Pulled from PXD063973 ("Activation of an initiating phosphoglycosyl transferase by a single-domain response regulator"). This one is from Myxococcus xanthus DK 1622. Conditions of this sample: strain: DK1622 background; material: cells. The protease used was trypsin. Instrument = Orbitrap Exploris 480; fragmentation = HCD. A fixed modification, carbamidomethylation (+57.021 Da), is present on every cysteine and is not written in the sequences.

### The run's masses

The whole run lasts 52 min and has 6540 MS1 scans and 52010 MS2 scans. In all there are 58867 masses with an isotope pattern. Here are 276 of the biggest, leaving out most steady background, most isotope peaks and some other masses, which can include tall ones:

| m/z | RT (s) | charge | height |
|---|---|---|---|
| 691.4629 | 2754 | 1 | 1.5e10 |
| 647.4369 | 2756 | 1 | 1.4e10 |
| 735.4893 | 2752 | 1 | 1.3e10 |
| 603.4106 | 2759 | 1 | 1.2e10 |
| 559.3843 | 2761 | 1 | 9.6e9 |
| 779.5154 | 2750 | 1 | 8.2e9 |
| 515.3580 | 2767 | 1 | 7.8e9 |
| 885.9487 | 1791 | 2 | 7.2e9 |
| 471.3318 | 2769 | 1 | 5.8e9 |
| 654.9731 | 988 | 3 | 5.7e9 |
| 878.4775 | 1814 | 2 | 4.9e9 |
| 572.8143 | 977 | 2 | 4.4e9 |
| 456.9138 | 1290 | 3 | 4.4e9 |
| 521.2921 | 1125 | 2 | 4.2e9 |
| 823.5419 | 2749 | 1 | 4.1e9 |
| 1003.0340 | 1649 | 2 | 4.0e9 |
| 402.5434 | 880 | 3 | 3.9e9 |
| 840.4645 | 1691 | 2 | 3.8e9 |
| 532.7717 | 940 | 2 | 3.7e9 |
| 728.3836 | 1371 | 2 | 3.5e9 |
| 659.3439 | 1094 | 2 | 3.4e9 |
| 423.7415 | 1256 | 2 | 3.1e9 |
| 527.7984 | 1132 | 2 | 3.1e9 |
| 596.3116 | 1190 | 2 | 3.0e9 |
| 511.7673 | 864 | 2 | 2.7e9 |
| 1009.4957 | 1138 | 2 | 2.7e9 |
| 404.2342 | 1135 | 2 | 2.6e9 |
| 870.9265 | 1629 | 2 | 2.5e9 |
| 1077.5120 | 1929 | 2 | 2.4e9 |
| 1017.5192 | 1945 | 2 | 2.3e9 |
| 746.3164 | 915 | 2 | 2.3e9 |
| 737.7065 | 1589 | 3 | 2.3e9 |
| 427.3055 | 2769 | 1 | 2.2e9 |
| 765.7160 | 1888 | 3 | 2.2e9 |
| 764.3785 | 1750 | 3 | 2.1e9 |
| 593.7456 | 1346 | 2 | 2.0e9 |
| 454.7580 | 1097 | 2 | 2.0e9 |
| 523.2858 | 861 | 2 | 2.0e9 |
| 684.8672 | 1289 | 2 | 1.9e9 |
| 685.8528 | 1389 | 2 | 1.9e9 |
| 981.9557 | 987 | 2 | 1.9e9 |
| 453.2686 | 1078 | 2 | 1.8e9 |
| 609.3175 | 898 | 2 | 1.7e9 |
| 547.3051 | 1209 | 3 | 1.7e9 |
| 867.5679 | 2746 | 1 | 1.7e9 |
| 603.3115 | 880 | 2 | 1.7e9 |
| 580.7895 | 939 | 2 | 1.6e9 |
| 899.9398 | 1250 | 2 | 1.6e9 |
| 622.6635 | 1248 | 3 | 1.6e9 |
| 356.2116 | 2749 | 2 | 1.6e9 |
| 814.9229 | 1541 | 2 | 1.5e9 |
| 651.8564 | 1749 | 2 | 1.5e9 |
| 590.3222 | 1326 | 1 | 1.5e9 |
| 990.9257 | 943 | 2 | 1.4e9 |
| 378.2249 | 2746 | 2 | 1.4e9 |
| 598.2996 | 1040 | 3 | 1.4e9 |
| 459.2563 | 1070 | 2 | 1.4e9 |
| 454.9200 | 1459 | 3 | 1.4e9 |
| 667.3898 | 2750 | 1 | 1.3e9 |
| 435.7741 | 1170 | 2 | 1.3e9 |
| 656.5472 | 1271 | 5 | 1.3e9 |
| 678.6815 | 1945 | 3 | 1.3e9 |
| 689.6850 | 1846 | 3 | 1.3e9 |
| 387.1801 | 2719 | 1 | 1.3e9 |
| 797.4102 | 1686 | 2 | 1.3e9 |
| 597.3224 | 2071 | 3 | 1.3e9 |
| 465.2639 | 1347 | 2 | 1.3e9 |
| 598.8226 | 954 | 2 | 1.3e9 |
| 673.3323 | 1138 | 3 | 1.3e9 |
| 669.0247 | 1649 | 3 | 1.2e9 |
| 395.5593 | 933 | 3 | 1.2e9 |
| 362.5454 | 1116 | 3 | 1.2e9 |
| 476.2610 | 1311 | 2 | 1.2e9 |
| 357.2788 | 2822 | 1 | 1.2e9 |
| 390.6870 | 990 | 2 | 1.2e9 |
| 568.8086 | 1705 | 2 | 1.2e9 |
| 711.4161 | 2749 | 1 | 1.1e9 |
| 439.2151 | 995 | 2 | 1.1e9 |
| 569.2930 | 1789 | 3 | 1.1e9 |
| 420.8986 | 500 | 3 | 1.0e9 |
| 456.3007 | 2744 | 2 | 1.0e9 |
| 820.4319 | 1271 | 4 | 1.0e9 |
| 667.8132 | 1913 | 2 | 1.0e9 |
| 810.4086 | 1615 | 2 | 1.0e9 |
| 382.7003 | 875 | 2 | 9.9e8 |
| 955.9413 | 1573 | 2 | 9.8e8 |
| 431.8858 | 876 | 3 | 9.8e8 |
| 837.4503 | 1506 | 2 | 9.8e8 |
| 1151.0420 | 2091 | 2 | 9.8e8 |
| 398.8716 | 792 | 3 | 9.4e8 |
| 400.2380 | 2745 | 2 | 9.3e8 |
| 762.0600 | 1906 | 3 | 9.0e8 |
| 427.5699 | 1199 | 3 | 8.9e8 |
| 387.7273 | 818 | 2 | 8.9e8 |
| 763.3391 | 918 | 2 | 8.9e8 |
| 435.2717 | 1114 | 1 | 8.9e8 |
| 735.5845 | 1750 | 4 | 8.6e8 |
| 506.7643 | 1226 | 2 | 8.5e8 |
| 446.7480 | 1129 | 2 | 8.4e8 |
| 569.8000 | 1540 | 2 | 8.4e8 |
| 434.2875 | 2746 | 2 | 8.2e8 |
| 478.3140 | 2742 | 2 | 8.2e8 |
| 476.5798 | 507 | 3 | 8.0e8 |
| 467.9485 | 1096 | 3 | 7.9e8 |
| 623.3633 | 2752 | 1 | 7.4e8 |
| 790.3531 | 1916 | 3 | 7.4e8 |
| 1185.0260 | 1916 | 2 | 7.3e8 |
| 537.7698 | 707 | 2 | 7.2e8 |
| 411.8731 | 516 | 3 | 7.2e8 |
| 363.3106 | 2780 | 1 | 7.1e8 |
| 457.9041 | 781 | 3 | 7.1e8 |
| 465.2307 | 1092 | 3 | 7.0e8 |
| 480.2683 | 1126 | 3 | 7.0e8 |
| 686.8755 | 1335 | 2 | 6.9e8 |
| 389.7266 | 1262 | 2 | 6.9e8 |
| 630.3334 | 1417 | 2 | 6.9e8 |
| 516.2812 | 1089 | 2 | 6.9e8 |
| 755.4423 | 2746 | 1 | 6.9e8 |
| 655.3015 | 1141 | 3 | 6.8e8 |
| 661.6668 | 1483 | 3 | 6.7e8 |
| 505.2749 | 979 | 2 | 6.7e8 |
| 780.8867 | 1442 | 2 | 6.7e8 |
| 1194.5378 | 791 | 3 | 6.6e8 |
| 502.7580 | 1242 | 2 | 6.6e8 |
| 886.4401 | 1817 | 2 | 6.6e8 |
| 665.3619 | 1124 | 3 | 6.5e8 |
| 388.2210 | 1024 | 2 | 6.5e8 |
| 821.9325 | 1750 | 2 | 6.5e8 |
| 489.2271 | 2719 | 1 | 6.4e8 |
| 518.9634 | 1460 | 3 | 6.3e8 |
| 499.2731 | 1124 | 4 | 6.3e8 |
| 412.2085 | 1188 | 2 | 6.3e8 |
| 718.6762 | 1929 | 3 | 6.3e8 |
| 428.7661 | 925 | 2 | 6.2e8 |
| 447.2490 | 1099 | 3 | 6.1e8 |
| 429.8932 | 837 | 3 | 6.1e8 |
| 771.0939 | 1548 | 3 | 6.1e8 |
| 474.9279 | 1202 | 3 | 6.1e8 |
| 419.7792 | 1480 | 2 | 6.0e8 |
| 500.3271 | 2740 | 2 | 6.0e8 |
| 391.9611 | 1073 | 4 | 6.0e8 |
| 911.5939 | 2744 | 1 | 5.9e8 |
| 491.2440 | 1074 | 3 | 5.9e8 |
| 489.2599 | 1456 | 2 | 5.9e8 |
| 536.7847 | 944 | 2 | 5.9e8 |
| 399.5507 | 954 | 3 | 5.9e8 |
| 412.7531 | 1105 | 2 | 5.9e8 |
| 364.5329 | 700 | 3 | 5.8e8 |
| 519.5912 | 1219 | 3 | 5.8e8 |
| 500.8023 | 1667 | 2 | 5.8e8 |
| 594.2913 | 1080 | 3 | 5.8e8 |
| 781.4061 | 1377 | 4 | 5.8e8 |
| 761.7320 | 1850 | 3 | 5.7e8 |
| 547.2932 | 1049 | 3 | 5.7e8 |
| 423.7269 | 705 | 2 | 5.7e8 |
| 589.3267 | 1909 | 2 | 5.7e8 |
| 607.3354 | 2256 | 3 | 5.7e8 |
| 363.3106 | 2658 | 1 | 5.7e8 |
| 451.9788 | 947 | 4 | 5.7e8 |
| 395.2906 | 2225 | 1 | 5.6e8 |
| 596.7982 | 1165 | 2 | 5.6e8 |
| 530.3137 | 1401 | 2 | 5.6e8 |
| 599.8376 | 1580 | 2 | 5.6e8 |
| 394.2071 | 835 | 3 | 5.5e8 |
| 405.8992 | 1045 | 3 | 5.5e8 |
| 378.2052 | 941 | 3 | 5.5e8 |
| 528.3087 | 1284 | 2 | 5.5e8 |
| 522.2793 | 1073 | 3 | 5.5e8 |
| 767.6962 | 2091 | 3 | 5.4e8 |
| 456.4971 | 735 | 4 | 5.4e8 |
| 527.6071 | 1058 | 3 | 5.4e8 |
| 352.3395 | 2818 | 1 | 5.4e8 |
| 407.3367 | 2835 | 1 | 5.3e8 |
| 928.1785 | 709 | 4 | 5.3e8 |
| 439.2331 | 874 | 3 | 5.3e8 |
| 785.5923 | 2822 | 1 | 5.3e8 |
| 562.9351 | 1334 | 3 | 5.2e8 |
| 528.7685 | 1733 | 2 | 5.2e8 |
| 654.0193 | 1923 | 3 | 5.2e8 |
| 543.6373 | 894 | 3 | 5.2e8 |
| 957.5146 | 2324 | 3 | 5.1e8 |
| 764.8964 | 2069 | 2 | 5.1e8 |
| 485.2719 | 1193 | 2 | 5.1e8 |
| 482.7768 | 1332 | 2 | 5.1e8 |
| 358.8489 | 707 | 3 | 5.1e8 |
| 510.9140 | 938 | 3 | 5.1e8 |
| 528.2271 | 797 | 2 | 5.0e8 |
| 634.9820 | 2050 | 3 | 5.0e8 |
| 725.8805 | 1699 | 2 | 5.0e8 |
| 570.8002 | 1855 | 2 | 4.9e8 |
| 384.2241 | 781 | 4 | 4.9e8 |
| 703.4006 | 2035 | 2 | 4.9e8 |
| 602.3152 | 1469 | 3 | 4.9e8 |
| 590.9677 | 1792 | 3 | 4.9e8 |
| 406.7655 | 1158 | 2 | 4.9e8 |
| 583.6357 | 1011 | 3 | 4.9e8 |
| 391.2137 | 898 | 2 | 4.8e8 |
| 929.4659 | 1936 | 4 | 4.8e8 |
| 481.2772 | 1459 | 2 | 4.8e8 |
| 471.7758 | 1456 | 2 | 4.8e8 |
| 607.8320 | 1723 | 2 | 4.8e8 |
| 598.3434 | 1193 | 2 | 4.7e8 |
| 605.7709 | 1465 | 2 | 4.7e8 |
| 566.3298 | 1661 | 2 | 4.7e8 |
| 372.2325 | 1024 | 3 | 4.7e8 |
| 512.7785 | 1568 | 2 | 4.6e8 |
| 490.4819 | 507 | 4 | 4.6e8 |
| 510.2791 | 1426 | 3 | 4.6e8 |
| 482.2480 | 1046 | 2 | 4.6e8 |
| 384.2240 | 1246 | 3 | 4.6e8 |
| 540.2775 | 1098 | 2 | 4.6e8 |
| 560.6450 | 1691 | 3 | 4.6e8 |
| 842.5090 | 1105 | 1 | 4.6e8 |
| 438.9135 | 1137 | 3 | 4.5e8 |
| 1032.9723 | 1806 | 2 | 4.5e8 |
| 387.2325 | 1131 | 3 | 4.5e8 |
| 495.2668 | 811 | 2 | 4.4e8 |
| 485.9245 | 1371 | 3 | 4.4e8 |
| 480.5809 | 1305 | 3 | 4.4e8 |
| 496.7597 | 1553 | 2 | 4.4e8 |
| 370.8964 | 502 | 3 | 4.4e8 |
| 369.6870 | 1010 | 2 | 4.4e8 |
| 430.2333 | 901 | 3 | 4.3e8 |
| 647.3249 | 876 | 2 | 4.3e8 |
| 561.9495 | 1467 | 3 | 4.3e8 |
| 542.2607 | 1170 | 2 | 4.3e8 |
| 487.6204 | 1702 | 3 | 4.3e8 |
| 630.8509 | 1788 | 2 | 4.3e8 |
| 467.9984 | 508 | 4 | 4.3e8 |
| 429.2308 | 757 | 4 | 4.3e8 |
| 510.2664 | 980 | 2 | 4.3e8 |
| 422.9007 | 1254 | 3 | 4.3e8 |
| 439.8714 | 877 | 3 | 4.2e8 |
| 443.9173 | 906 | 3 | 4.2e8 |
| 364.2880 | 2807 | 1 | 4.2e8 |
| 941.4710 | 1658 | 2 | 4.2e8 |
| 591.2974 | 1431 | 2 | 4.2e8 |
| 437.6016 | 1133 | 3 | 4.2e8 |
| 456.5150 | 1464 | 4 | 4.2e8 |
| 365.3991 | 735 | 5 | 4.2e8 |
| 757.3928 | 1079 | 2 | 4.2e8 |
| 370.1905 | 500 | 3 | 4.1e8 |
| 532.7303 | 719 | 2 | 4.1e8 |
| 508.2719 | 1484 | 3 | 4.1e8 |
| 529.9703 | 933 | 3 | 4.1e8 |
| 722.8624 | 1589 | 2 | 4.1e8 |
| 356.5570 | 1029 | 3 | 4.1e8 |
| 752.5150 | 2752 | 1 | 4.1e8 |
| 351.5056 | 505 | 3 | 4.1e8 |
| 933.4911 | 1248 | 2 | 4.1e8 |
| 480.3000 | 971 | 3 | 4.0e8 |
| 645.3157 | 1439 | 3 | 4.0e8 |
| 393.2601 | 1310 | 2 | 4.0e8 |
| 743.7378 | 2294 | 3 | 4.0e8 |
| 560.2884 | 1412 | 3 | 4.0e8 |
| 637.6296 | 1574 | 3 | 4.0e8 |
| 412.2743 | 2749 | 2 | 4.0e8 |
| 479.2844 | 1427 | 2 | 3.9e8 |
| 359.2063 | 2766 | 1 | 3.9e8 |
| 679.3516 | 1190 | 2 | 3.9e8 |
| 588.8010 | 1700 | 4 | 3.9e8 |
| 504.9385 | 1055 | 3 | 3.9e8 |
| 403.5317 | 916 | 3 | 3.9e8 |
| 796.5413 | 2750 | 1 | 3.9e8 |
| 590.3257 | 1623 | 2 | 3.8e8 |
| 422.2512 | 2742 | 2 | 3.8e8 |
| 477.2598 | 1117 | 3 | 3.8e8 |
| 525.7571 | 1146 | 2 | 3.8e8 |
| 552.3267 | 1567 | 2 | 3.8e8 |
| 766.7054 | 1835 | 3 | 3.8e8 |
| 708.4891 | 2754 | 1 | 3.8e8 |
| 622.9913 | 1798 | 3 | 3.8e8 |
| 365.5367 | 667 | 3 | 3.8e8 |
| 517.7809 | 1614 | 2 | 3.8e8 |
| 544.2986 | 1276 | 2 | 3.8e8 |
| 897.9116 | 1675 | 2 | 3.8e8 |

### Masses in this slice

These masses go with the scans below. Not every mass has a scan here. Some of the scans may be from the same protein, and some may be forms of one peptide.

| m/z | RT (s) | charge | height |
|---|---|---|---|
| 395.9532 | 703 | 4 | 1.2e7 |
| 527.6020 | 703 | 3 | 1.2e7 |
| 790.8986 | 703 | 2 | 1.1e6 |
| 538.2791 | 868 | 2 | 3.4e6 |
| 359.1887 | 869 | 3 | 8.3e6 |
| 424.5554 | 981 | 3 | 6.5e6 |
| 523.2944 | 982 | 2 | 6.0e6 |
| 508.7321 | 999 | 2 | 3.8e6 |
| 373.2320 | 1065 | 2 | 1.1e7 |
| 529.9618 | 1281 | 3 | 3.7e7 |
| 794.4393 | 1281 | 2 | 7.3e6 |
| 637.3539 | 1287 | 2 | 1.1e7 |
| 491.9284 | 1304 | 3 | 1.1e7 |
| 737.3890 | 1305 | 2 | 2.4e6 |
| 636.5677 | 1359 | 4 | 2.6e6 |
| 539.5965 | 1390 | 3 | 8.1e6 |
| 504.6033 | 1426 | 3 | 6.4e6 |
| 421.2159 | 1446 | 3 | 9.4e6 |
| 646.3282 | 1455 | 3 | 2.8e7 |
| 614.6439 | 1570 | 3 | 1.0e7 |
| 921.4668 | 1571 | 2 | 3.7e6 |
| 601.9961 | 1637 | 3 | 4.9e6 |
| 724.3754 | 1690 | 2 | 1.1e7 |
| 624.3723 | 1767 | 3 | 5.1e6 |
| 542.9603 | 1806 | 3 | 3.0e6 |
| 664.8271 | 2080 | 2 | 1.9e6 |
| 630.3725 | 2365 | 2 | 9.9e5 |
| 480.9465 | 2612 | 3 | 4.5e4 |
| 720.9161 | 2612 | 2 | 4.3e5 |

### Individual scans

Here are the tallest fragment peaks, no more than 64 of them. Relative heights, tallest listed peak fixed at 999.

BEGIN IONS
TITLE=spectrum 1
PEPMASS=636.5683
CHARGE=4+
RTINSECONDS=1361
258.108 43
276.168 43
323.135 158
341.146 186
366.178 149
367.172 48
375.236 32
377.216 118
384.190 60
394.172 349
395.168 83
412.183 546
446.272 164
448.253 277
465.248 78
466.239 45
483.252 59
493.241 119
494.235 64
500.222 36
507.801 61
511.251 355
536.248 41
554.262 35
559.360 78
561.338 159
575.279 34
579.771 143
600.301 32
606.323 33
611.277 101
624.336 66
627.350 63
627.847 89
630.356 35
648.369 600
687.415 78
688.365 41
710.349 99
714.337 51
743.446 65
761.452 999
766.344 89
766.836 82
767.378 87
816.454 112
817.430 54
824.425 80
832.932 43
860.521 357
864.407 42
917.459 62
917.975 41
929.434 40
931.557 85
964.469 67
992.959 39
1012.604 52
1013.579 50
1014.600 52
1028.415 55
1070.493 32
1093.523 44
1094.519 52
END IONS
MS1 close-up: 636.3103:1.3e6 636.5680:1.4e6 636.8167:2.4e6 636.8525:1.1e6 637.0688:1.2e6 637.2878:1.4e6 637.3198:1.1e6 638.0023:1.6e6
Proposed peptides:
1. THDSIGVGEDGPTHQPVEQLASLR, 0.90
Peak annotations: y3 at 375.236, b8(2+) at 384.190, y4 at 446.272, b5-H2O at 536.248, b5 at 554.262, y5 at 559.360, b6 at 611.277, y11-H2O(2+) at 630.356, y6 at 687.415, b7 at 710.349, b15(2+) at 766.344, b8 at 767.378, y7 at 816.454, y15(2+) at 824.425, b17(2+) at 864.407, y17(2+) at 917.459, b19(2+) at 992.959

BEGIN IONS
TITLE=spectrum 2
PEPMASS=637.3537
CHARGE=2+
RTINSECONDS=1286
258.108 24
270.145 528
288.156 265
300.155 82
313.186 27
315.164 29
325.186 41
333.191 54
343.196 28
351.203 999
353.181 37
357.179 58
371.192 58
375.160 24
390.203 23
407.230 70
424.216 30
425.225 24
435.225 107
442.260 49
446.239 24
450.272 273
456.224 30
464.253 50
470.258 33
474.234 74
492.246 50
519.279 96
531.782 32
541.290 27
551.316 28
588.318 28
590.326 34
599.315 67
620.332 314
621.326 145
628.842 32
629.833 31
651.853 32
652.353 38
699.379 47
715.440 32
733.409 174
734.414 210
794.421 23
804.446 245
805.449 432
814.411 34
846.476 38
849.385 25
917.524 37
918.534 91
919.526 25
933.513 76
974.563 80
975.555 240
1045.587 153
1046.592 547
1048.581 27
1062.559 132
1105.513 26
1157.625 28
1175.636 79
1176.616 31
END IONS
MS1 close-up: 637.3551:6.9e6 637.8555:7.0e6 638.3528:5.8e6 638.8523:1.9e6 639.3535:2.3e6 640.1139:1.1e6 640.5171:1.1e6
Proposed peptides:
1. VEAGLALTGSEVK, 0.99
Peak annotations: internal EAG at 258.108, b3 at 300.155, internal AGLA at 313.186, internal ALTG at 343.196, b4 at 357.179, internal EAGL at 371.192, y9-H2O(2+) at 450.272, b5 at 470.258, y5 at 519.279, b6 at 541.290, y6 at 620.332, precursor-NH3(2+) at 628.842, y7 at 733.409, y8 at 804.446, y9 at 917.524, y10 at 974.563, y11 at 1045.587, y12-NH3 at 1157.625

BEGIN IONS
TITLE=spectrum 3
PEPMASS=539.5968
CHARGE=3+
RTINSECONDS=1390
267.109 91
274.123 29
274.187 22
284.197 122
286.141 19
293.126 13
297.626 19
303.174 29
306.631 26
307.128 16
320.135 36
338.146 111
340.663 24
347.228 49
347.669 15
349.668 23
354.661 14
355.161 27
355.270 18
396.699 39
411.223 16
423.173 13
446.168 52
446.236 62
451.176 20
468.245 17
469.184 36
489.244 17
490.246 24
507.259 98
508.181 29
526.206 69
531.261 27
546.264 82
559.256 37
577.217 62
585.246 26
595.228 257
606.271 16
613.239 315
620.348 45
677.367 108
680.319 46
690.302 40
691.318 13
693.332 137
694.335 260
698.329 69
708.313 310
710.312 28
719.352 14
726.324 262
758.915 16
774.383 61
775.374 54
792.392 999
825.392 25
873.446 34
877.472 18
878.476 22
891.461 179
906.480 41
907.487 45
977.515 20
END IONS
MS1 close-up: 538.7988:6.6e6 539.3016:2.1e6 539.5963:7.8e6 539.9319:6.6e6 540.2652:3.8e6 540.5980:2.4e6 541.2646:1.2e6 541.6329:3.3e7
Proposed peptides:
1. EHAMGSIVN(deam)GLCLSK, 0.99
Peak annotations: b2 at 267.109, internal LC at 274.123, internal N(deam)GL at 286.141, b3-H2O at 320.135, b3 at 338.146, y3 at 347.228, b7-H2O(2+) at 354.661, y7(2+) at 396.699, internal N(deam)GLC at 446.168, y8(2+) at 446.236, b4-H2O at 451.176, b4 at 469.184, y4-H2O at 489.244, y4 at 507.259, b5 at 526.206, a6 at 585.246, b6-H2O at 595.228, b6 at 613.239, y5 at 620.348, y6 at 677.367, a7 at 698.329, b7-H2O at 708.313, b7 at 726.324, y7-H2O at 774.383, y7 at 792.392, b8 at 825.392, y8-H2O at 873.446, y8 at 891.461

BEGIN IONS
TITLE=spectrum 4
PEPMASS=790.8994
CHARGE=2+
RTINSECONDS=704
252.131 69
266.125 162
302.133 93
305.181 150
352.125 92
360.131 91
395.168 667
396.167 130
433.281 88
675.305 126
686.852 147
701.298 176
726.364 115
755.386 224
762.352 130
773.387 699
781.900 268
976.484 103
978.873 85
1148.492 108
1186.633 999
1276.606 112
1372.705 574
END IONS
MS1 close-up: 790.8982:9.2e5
Proposed peptides:
1. AHGEPLGDEEIKGTK, 0.99
Peak annotations: b3 at 266.125, y3 at 305.181, b4 at 395.168, y4 at 433.281, y13(2+) at 686.852, y14(2+) at 755.386, precursor-H2O(2+) at 781.900, y9 at 976.484, y11 at 1186.633, b12 at 1276.606, y13 at 1372.705

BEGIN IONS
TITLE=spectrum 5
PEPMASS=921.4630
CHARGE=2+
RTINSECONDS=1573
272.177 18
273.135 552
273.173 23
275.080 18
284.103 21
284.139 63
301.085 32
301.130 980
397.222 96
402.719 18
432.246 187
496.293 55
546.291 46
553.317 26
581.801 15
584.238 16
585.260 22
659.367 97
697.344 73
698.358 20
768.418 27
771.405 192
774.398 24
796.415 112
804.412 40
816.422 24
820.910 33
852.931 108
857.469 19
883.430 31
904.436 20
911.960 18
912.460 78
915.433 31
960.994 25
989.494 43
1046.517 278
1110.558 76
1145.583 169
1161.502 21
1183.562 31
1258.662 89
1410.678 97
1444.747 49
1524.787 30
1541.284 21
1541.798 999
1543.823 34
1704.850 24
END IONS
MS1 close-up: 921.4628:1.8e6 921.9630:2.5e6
Proposed peptides:
1. HYPWLVGGSADLNPSTK, 0.99
Peak annotations: a2 at 273.135, internal PW at 284.139, b2 at 301.130, internal PWL at 397.222, y4 at 432.246, internal PWLV at 496.293, y5 at 546.291, internal PWLVG at 553.317, y6 at 659.367, b5 at 697.344, a6 at 768.418, y15(2+) at 771.405, y7 at 774.398, b6 at 796.415, y16(2+) at 852.931, precursor-H2O(2+) at 912.460, y9-NH3 at 915.433, y10 at 989.494, y11 at 1046.517, y12 at 1145.583, b11 at 1183.562, y13 at 1258.662, b13 at 1410.678, y14 at 1444.747, y15-NH3 at 1524.787, y15 at 1541.798, y16 at 1704.850

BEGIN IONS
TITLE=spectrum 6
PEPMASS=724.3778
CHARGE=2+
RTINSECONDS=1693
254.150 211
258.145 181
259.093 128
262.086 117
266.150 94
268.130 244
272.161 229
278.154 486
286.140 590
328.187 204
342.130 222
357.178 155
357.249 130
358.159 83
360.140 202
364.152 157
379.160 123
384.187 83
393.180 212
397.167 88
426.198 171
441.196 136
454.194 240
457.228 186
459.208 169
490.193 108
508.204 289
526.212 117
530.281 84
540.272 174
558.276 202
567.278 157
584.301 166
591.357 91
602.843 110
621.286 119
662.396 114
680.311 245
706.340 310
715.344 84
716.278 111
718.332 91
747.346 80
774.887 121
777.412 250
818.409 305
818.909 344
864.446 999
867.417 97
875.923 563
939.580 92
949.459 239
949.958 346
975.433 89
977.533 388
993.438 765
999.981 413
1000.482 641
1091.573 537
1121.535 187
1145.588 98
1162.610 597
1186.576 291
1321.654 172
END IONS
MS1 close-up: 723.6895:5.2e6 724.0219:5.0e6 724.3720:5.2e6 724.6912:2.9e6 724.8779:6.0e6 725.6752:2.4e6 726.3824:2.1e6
Proposed peptides:
1. DGIANLSDAYALPK, 0.99
Peak annotations: a3 at 258.145, b3-H2O at 268.130, b3 at 286.140, b4 at 357.178, y3 at 357.249, b5-NH3 at 454.194, b6-NH3 at 567.278, b6 at 584.301, y5 at 591.357, y6 at 662.396, y7 at 777.412, y8 at 864.446, y9 at 977.533, y10 at 1091.573, y11-NH3 at 1145.588, y11 at 1162.610, b12-H2O at 1186.576
Probably co-isolated: AVTFDSGGLSLKPTDGMVDMK (3+), giving b3 at 272.161, y2 at 278.154, y3 at 393.180, b6 at 621.286, y6 at 680.311, y9 at 993.438, y10 at 1121.535, y12 at 1321.654

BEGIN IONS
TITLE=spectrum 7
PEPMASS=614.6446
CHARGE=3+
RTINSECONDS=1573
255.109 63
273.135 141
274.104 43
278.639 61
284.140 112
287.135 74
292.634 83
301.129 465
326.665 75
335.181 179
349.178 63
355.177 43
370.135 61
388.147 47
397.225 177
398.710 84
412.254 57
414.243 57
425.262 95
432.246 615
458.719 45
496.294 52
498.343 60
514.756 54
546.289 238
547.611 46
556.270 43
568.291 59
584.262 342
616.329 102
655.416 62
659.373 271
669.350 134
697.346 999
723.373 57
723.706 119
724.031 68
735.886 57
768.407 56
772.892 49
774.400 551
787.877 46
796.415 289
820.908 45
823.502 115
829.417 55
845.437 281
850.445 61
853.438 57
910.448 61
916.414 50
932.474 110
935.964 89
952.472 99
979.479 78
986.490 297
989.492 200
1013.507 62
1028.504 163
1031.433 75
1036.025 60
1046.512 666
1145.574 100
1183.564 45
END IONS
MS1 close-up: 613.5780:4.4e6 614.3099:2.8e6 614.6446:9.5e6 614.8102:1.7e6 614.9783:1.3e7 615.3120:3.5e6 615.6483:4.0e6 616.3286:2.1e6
The same neutral mass as scan 5, at another charge and at about the same time. The peaks in common include that scan's b11, y4, y5, y6, y7, y10, y11 and y12.
Proposed peptides:
1. HYPWLVGGSADLNPSTK, 0.99
Peak annotations: a2 at 273.135, internal SAD at 274.104, internal PW at 284.140, b4(2+) at 292.634, b2 at 301.129, b5(2+) at 349.178, internal PWL at 397.225, b6(2+) at 398.710, y4 at 432.246, internal PWLV at 496.294, y11-H2O(2+) at 514.756, y5 at 546.289, a4 at 556.270, b4 at 584.262, y6 at 659.373, a5 at 669.350, b5 at 697.346, y7 at 774.400, b6 at 796.415, y8 at 845.437, b7 at 853.438, y9 at 932.474, b9-H2O at 979.479, y10 at 989.492, y11-H2O at 1028.504, y11 at 1046.512, y12 at 1145.574, b11 at 1183.564

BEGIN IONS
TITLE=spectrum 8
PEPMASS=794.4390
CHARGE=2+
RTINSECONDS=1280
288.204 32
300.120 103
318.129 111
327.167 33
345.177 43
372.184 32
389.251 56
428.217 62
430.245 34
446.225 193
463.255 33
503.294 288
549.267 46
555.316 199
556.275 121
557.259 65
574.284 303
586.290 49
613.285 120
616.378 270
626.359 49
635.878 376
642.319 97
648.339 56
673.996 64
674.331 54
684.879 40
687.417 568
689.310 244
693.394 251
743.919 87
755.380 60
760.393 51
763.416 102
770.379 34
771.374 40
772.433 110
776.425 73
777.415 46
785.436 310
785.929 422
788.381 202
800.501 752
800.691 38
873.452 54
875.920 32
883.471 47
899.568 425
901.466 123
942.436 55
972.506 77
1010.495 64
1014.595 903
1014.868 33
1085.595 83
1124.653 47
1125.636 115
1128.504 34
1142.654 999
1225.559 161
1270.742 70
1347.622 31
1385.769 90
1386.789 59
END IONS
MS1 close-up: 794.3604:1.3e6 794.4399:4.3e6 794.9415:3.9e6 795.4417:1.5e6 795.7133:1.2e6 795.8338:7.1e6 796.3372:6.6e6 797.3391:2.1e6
Proposed peptides:
1. TTDKQDVLAINTIR, 0.99
Peak annotations: y2 at 288.204, b3-H2O at 300.120, b3 at 318.129, internal TDK-H2O at 327.167, internal TDK at 345.177, y3 at 389.251, b4-H2O at 428.217, b4 at 446.225, y4 at 503.294, b5-H2O at 556.275, b5-NH3 at 557.259, b5 at 574.284, y5 at 616.378, y11(2+) at 635.878, y12-NH3(2+) at 684.879, y6 at 687.417, b6 at 689.310, y12(2+) at 693.394, y13(2+) at 743.919, precursor-H2O(2+) at 785.436, precursor-NH3(2+) at 785.929, b7 at 788.381, y7 at 800.501, y8 at 899.568, b8 at 901.466, b9 at 972.506, y9 at 1014.595, b10 at 1085.595, y10-H2O at 1124.653, y10-NH3 at 1125.636, y10 at 1142.654, y11 at 1270.742, y12 at 1385.769

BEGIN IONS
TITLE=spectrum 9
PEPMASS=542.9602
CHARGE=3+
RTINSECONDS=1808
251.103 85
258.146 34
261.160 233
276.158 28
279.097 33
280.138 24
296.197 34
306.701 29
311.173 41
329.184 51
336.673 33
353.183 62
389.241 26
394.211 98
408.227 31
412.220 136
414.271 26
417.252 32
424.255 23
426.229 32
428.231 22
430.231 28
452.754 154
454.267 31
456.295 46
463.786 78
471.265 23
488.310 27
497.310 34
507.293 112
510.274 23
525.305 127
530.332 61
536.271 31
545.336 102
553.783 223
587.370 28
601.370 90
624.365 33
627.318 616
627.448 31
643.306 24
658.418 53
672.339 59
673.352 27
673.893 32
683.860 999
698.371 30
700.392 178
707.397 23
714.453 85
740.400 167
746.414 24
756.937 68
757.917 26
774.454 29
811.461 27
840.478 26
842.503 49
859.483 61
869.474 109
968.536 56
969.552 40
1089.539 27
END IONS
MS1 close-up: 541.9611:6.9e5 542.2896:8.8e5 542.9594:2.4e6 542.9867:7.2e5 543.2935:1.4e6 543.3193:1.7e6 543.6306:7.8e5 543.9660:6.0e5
Proposed peptides:
1. FLIFSDYERPAIR, 0.99
Peak annotations: internal DY-CO at 251.103, b2 at 261.160, internal DY at 279.097, y5(2+) at 306.701, y7(2+) at 452.754, y4 at 456.295, y9(2+) at 553.783, y10(2+) at 627.318, y11(2+) at 683.860, y12(2+) at 740.400, y9-NH3 at 1089.539

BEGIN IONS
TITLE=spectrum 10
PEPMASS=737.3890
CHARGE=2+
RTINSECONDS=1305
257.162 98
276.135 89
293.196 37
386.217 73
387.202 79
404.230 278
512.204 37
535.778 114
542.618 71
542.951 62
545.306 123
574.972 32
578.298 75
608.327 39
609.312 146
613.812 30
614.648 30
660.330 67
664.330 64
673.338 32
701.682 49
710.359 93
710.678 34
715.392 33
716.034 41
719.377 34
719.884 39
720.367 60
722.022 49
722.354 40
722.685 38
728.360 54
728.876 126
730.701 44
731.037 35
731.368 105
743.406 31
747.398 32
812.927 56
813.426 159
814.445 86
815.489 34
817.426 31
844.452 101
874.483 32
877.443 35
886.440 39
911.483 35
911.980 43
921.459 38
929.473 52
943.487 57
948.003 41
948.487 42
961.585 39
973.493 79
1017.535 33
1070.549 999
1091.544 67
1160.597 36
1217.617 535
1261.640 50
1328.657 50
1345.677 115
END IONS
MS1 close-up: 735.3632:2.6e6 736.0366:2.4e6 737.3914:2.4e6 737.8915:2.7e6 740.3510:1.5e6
Proposed peptides:
1. KQFPELADQLER, 0.99
Peak annotations: b2 at 257.162, internal QF at 276.135, b3-H2O at 386.217, b3-NH3 at 387.202, b3 at 404.230, y9(2+) at 535.778, y4 at 545.306, y10(2+) at 609.312, y5 at 660.330, y11-H2O(2+) at 664.330, y11(2+) at 673.338, precursor-NH3(2+) at 728.876, y6 at 731.368, b6 at 743.406, b7 at 814.445, y7 at 844.452, b8 at 929.473, y8 at 973.493, y9 at 1070.549, y10 at 1217.617, y11-NH3 at 1328.657, y11 at 1345.677

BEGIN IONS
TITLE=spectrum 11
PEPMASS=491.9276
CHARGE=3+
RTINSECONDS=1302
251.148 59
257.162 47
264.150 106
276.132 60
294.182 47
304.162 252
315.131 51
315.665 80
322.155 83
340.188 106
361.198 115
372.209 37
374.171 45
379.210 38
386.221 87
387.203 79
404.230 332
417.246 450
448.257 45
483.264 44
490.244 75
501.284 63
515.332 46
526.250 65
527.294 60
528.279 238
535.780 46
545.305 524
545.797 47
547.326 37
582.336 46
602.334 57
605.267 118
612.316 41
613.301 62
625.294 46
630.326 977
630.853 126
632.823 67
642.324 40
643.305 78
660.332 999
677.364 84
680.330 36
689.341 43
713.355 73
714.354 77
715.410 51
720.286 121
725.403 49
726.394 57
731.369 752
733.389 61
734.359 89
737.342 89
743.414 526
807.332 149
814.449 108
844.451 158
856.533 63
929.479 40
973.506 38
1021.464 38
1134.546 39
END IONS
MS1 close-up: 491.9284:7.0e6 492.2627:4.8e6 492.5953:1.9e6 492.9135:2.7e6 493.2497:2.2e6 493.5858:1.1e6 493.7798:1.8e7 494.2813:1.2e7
Same neutral mass as scan 10, at another charge and at about the same time. Recurring here: that scan's b7, b8, y4, y5, y6, y7, y8 and y9(2+).
Proposed peptides:
1. KQFPELADQLER, 0.99
Peak annotations: b4(2+) at 251.148, b2 at 257.162, y4-H2O(2+) at 264.150, y2 at 304.162, internal ADQ at 315.131, b5(2+) at 315.665, y5-NH3(2+) at 322.155, internal PEL at 340.188, b6(2+) at 372.209, internal FPE at 374.171, b3-H2O at 386.221, b3-NH3 at 387.203, b3 at 404.230, y3 at 417.246, b4 at 501.284, internal PELAD at 526.250, y4-H2O at 527.294, y4-NH3 at 528.279, y9(2+) at 535.780, y4 at 545.305, a5 at 602.334, b5-H2O at 612.316, b5-NH3 at 613.301, b5 at 630.326, y5-H2O at 642.324, y5-NH3 at 643.305, y5 at 660.332, y6-H2O at 713.355, b6-H2O at 725.403, b6-NH3 at 726.394, y6 at 731.369, b6 at 743.414, b7 at 814.449, y7 at 844.451, b8 at 929.479, y8 at 973.506

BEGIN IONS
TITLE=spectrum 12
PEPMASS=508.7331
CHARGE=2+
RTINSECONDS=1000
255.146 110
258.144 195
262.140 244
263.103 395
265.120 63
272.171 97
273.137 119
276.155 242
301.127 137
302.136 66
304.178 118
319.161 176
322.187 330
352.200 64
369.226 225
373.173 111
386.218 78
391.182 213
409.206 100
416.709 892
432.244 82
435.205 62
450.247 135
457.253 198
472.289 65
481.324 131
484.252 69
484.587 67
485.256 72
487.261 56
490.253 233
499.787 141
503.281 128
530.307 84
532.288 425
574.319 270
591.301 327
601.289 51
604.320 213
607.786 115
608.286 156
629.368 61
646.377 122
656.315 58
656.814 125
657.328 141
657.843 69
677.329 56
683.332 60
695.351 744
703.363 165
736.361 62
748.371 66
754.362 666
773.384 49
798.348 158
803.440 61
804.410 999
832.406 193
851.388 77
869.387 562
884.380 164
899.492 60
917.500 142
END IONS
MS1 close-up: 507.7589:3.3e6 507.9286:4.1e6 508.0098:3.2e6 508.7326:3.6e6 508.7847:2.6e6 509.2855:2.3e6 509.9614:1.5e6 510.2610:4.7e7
Proposed peptides:
1. FDYTVDEK, 0.99
Peak annotations: y2-H2O at 258.144, b2 at 263.103, y2 at 276.155, y3-H2O at 373.173, y3 at 391.182, y7(2+) at 435.205, y4 at 490.253, y5 at 591.301, y6-H2O at 736.361, y6 at 754.362, y7-H2O at 851.388, y7 at 869.387

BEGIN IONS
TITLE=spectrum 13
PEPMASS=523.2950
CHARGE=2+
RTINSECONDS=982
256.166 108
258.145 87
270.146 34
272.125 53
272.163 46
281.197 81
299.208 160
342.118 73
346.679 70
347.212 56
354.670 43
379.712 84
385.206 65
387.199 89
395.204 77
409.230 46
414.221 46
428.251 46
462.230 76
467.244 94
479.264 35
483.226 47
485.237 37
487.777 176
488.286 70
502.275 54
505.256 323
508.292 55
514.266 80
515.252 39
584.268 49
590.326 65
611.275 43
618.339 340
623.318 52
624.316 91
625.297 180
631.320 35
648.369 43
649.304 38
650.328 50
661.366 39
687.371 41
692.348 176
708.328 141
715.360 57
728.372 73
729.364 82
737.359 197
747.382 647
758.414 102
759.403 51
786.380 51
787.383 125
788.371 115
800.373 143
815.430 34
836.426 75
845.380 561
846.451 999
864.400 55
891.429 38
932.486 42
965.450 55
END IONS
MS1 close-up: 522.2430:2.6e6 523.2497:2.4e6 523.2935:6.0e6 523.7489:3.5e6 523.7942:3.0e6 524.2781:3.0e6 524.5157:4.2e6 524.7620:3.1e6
Proposed peptides:
1. AKVELGLCR, 0.99
Peak annotations: b3-H2O at 281.197, b3 at 299.208, b4 at 428.251, y8-NH3(2+) at 479.264, y8(2+) at 487.777, y4 at 505.256, y5 at 618.339, y6 at 747.382, y7 at 846.451

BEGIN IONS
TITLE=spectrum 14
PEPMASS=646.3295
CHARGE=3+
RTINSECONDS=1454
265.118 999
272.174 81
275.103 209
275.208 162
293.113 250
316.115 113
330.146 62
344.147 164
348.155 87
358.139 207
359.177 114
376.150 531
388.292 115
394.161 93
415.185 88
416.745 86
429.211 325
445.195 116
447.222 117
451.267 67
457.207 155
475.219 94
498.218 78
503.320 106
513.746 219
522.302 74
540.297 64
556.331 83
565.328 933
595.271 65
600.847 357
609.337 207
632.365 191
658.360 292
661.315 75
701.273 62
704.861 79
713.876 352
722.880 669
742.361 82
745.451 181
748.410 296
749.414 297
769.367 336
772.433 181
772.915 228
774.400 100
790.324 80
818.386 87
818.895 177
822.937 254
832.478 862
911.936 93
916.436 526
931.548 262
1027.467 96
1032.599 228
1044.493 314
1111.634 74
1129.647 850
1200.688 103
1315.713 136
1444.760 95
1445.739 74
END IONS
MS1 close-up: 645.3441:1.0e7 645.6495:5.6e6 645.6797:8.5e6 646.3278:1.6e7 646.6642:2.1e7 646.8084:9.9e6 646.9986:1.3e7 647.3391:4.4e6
Proposed peptides:
1. EYTVEDAPTVSLEDIKK, 0.99
Peak annotations: a2 at 265.118, b2-H2O at 275.103, y2 at 275.208, b2 at 293.113, internal EDA at 316.115, internal VED at 344.147, b3-H2O at 376.150, y3 at 388.292, b3 at 394.161, internal VEDA at 415.185, y7(2+) at 416.745, internal TVED at 445.195, b4-H2O at 475.219, y4 at 503.320, y10(2+) at 565.328, y11(2+) at 600.847, y5 at 632.365, y12(2+) at 658.360, y13-H2O(2+) at 713.876, y13(2+) at 722.880, y6 at 745.451, b7-H2O at 790.324, y15(2+) at 822.937, y7 at 832.478, y8 at 931.548, y9 at 1032.599, y10-H2O at 1111.634, y10 at 1129.647, y11 at 1200.688, y12 at 1315.713, y13 at 1444.760

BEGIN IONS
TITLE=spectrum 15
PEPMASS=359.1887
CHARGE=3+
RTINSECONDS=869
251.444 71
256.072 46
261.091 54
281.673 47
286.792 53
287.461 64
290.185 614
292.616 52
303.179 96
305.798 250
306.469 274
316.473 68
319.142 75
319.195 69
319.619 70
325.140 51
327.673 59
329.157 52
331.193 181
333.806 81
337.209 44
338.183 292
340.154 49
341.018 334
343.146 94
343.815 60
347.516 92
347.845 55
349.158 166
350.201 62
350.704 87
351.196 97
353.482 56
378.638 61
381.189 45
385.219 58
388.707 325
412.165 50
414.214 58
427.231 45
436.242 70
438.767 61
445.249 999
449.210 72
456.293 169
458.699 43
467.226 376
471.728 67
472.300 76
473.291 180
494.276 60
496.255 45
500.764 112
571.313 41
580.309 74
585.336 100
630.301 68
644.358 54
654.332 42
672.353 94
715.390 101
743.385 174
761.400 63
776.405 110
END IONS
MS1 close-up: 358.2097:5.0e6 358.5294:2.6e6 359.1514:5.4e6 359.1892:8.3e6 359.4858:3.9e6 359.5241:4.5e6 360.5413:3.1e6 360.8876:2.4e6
Proposed peptides:
1. GEIDRWTAK, 0.95
Peak annotations: y3 at 319.195, y5(2+) at 331.193, internal IDR at 385.219, y6(2+) at 388.707, y7-H2O(2+) at 436.242, y7(2+) at 445.249, y8-H2O(2+) at 500.764, y5-NH3 at 644.358, y6 at 776.405
Probably co-isolated: HKDLLEYR (3+), giving y2 at 338.183, b3 at 381.189, y3 at 467.226, b4 at 494.276, y4 at 580.309

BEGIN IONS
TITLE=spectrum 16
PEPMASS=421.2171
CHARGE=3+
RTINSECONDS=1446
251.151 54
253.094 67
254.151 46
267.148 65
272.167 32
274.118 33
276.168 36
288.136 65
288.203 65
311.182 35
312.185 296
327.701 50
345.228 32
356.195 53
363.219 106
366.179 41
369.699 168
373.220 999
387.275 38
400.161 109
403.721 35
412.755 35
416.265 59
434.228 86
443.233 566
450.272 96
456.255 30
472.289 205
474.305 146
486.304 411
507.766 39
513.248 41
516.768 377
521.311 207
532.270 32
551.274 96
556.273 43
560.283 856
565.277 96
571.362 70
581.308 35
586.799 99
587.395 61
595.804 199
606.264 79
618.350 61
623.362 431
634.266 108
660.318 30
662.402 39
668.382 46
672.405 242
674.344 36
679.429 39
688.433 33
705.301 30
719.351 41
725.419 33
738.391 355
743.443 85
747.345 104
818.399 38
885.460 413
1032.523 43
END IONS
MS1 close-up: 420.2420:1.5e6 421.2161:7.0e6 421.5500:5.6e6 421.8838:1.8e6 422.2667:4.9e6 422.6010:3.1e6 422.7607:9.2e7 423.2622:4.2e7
Proposed peptides:
1. AASFFDHLPTR, 0.99
Peak annotations: internal HL at 251.151, internal DH at 253.094, y2 at 276.168, y5(2+) at 312.185, y3-NH3 at 356.195, internal DHL at 366.179, y6(2+) at 369.699, y3 at 373.220, internal FDH at 400.161, y7-H2O(2+) at 434.228, y7(2+) at 443.233, y4 at 486.304, y8-H2O(2+) at 507.766, internal FDHL at 513.248, y8(2+) at 516.768, y9-H2O(2+) at 551.274, y9(2+) at 560.283, y10-H2O(2+) at 586.799, y10(2+) at 595.804, y5 at 623.362, y6 at 738.391, y7 at 885.460, y8 at 1032.523

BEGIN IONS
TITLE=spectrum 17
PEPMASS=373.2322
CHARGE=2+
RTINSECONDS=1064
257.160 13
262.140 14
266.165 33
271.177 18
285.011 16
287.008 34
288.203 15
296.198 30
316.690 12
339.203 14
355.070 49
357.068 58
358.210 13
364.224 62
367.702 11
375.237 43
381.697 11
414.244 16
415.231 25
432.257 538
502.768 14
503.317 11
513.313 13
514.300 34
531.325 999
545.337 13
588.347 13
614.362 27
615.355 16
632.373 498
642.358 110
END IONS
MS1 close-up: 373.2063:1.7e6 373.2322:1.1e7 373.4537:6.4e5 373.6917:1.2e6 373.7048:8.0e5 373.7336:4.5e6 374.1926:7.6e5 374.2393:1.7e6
Proposed peptides:
1. LTVGSLR, 0.95
Peak annotations: y5-H2O(2+) at 257.160, y5(2+) at 266.165, y2-NH3 at 271.177, y2 at 288.203, b3-H2O at 296.198, y6(2+) at 316.690, y3-NH3 at 358.210, precursor-H2O(2+) at 364.224, y3 at 375.237, y4-H2O at 414.244, y4-NH3 at 415.231, y4 at 432.257, y5-H2O at 513.313, y5-NH3 at 514.300, y5 at 531.325, y6-H2O at 614.362, y6 at 632.373

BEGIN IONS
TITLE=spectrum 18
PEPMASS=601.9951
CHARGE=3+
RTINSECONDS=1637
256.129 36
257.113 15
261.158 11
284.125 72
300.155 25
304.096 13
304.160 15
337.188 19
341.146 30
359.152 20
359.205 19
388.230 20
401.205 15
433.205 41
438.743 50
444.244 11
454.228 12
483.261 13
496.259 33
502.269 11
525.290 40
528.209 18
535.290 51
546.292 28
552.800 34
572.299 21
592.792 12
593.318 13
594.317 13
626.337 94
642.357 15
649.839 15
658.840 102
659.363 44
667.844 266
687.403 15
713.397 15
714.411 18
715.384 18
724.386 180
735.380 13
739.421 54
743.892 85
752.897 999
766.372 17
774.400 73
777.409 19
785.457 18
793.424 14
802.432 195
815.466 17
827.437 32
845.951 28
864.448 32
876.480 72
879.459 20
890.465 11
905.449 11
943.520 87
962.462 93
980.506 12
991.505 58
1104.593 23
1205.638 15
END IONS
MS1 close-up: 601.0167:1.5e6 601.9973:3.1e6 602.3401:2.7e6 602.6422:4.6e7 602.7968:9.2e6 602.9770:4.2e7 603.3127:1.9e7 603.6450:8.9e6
Against scan 6, this peptide measures about 356.22 Da heavier. The peaks in common include that scan's y7 and y8. Shifted by that mass: that scan's b3 to 642.357 (b6 here), b4 to 713.397 (b7 here).
Proposed peptides:
1. SLRDGIANLSDAYALPK, 0.90
Peak annotations: y15(3+) at 535.290, y10(2+) at 546.292, b6 at 642.357, b7 at 713.397, y14(2+) at 724.386, y7 at 777.409, y15-H2O(2+) at 793.424, y15(2+) at 802.432, b8 at 827.437, y8 at 864.448
Probably co-isolated: FIGTAELLPSR (2+), giving b2 at 261.158, y3 at 359.205, y6 at 714.411, y7 at 785.457, y9 at 943.520

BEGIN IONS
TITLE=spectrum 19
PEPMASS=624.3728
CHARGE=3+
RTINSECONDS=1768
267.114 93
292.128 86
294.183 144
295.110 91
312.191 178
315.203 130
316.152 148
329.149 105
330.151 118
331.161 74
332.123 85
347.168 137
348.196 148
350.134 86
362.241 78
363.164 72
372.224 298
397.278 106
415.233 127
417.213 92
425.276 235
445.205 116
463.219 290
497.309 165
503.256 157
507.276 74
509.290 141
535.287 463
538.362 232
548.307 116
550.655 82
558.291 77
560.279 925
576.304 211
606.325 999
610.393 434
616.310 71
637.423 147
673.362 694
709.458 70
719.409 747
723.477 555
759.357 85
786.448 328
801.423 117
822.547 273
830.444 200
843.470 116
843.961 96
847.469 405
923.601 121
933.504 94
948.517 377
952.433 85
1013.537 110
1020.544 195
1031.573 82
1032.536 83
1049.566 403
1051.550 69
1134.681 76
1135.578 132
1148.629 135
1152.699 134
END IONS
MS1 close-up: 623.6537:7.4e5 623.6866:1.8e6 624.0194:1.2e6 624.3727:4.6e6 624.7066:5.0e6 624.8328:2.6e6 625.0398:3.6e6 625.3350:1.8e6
Proposed peptides:
1. GKPTLIIVTTQIAYGAPK, 0.99
Peak annotations: internal AYG at 292.128, internal PTL-H2O at 294.183, internal PTL at 312.191, y3 at 315.203, internal TTQ at 331.161, b7(2+) at 362.241, internal AYGA at 363.164, y4 at 372.224, internal PTLI at 425.276, b5 at 497.309, y5 at 535.287, internal PTLII at 538.362, y6 at 606.325, b6 at 610.393, y7 at 719.409, b7 at 723.477, b8 at 822.547, y8-NH3 at 830.444, y8 at 847.469, b9 at 923.601, y9 at 948.517, y10-NH3 at 1032.536, y10 at 1049.566, b11-H2O at 1134.681, y11 at 1148.629, b11 at 1152.699

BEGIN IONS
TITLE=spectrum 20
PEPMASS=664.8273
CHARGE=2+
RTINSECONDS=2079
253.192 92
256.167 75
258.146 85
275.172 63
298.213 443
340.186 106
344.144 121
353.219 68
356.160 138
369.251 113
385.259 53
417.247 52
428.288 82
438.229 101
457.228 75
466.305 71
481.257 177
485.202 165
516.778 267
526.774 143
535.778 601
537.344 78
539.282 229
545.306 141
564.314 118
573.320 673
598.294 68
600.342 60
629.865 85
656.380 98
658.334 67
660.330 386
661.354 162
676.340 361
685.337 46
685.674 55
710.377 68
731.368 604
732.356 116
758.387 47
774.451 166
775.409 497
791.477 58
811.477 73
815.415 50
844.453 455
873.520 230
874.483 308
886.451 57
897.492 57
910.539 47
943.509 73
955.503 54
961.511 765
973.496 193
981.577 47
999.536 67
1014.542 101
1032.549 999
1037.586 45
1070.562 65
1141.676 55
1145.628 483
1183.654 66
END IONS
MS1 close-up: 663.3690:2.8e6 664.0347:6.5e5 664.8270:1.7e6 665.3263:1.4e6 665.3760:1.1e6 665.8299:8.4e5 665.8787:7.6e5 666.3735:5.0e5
Compared with scan 11, the neutral mass is about 145.12 Da lighter. Shared peaks include that scan's y3, y4, y5, y6, y7, y8 and y9(2+). Moved by the same mass: that scan's b4 to 356.160 (b3 here), b5 to 485.202 (b4 here), b6 to 598.294 (b5 here).
Proposed peptides:
1. (pyro)-QFPELADQLER, 0.99
Peak annotations: internal PEL at 340.186, b3 at 356.160, y3 at 417.247, b4 at 485.202, y9-H2O(2+) at 526.774, y9(2+) at 535.778, y4 at 545.306, b5 at 598.294, y5 at 660.330, y6 at 731.368, y7 at 844.453, y8 at 973.496
Probably co-isolated: VDEIVIFEPLR (2+), giving b3 at 344.144, y3 at 385.259, b4 at 457.228, y6 at 774.451, y7 at 873.520

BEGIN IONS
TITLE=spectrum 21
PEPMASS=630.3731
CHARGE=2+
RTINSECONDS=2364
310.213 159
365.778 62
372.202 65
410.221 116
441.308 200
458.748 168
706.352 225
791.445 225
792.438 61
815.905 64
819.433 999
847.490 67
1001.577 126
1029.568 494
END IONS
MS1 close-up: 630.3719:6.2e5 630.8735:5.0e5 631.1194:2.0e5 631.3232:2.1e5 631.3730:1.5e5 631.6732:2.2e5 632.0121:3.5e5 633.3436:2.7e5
Proposed peptides:
1. ERGYSIIPLVL, 0.80
2. something unlisted, 0.20
Peak annotations: internal PLV at 310.213, b7(2+) at 410.221, y4 at 441.308, b8(2+) at 458.748, b6 at 706.352, a7 at 791.445, b7 at 819.433, a9 at 1001.577, b9 at 1029.568

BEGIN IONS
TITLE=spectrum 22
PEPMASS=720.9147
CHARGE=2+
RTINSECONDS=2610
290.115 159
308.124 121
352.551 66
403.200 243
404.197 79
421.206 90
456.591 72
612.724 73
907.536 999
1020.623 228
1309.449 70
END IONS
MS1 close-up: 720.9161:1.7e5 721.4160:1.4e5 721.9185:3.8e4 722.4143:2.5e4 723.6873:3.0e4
Proposed peptides:
1. GYSIIPLVLYFR, 0.90
Peak annotations: b3-H2O at 290.115, b3 at 308.124, b4-H2O at 403.200, b4 at 421.206, y7 at 907.536, y8 at 1020.623

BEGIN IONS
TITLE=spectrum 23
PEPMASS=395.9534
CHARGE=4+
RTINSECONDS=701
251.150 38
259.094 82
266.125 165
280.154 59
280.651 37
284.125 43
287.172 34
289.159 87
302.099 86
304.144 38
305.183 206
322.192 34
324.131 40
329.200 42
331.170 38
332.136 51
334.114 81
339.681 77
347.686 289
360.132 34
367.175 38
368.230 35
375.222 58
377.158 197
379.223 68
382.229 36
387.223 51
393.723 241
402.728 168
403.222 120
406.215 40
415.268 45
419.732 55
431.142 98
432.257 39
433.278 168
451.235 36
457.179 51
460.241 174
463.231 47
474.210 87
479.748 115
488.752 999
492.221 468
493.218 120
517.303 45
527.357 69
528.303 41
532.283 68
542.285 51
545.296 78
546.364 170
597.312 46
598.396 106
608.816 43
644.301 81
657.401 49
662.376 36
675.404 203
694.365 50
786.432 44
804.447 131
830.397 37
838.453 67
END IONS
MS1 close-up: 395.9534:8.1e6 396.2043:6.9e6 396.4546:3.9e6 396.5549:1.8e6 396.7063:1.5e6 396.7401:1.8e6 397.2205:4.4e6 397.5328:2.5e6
Same neutral mass as scan 4, in a different charge state and at about the same time. Shared peaks include scan 4's b3, y3 and y4.
Proposed peptides:
1. AHGEPLGDEEIKGTK, 0.99
Peak annotations: internal EE at 259.094, b3 at 266.125, internal GEP at 284.125, y3-H2O at 287.172, internal GDE at 302.099, y3 at 305.183, internal HGE at 324.131, y6-H2O(2+) at 329.200, b4-H2O at 377.158, y7-H2O(2+) at 393.723, y7(2+) at 402.728, y4-H2O at 415.268, internal GDEE at 431.142, y4 at 433.278, y8-H2O(2+) at 451.235, y8(2+) at 460.241, b5-H2O at 474.210, y9-H2O(2+) at 479.748, y9(2+) at 488.752, b5 at 492.221, y10(2+) at 545.296, y5 at 546.364, y6 at 675.404, y7-H2O at 786.432, y7 at 804.447

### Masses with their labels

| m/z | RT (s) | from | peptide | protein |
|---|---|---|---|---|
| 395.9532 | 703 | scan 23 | AHGEPLGDEEIKGTK | tkt |
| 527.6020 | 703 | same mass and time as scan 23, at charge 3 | AHGEPLGDEEIKGTK | tkt |
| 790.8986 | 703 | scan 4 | AHGEPLGDEEIKGTK | tkt |
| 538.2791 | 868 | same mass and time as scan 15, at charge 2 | GEIDRWTAK | smpB |
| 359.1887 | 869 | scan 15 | GEIDRWTAK | smpB |
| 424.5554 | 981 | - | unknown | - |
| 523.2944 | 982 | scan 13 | AKVELGLCR | smpB |
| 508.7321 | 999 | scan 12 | FDYTVDEK | smpB |
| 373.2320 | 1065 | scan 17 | LTVGSLR | encC (or a close relative) |
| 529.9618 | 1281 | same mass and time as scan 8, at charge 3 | TTDKQDVLAINTIR | tkt |
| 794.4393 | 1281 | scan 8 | TTDKQDVLAINTIR | tkt |
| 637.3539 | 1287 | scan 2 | VEAGLALTGSEVK | smpB |
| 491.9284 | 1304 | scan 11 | KQFPELADQLER | tkt |
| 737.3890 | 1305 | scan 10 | KQFPELADQLER | tkt |
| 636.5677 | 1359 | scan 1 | THDSIGVGEDGPTHQPVEQLASLR | tkt |
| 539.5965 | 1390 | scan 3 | EHAMGSIVN(deam)GLCLSK | tkt |
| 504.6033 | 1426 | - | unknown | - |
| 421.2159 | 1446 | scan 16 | AASFFDHLPTR | smpB |
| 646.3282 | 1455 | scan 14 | EYTVEDAPTVSLEDIKK | tkt |
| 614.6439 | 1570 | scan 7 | HYPWLVGGSADLNPSTK | tkt |
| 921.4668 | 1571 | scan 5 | HYPWLVGGSADLNPSTK | tkt |
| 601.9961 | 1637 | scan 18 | SLRDGIANLSDAYALPK | smpB |
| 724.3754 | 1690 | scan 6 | DGIANLSDAYALPK | smpB |
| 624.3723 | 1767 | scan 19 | GKPTLIIVTTQIAYGAPK | tkt |
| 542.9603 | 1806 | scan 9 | FLIFSDYERPAIR | tkt |
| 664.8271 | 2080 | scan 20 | (pyro)-QFPELADQLER | tkt |
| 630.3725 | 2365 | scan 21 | ERGYSIIPLVL (uncertain) | smpB, if the peptide is right |
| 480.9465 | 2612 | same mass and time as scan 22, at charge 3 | GYSIIPLVLYFR | smpB |
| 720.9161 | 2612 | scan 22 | GYSIIPLVLYFR | smpB |

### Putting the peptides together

- Scans 1, 3, 4, 5, 7, 8, 9, 10, 11, 14, 19, 20 and 23: 10 peptides of Transketolase (tkt, Q1CVV7). These scans cover residues 2-15, 89-105, 252-269, 276-290, 335-346, 386-402, 427-441, 449-461 and 475-498 of its 687 residues.
- Scans 2, 6, 12, 13, 15, 16, 18 and 22: 8 peptides of SsrA-binding protein (smpB, Q1DAN7). These scans cover residues 27-64, 80-90, 99-107, 112-123 and 127-135 of its 162 residues. Scan 21 may belong here too.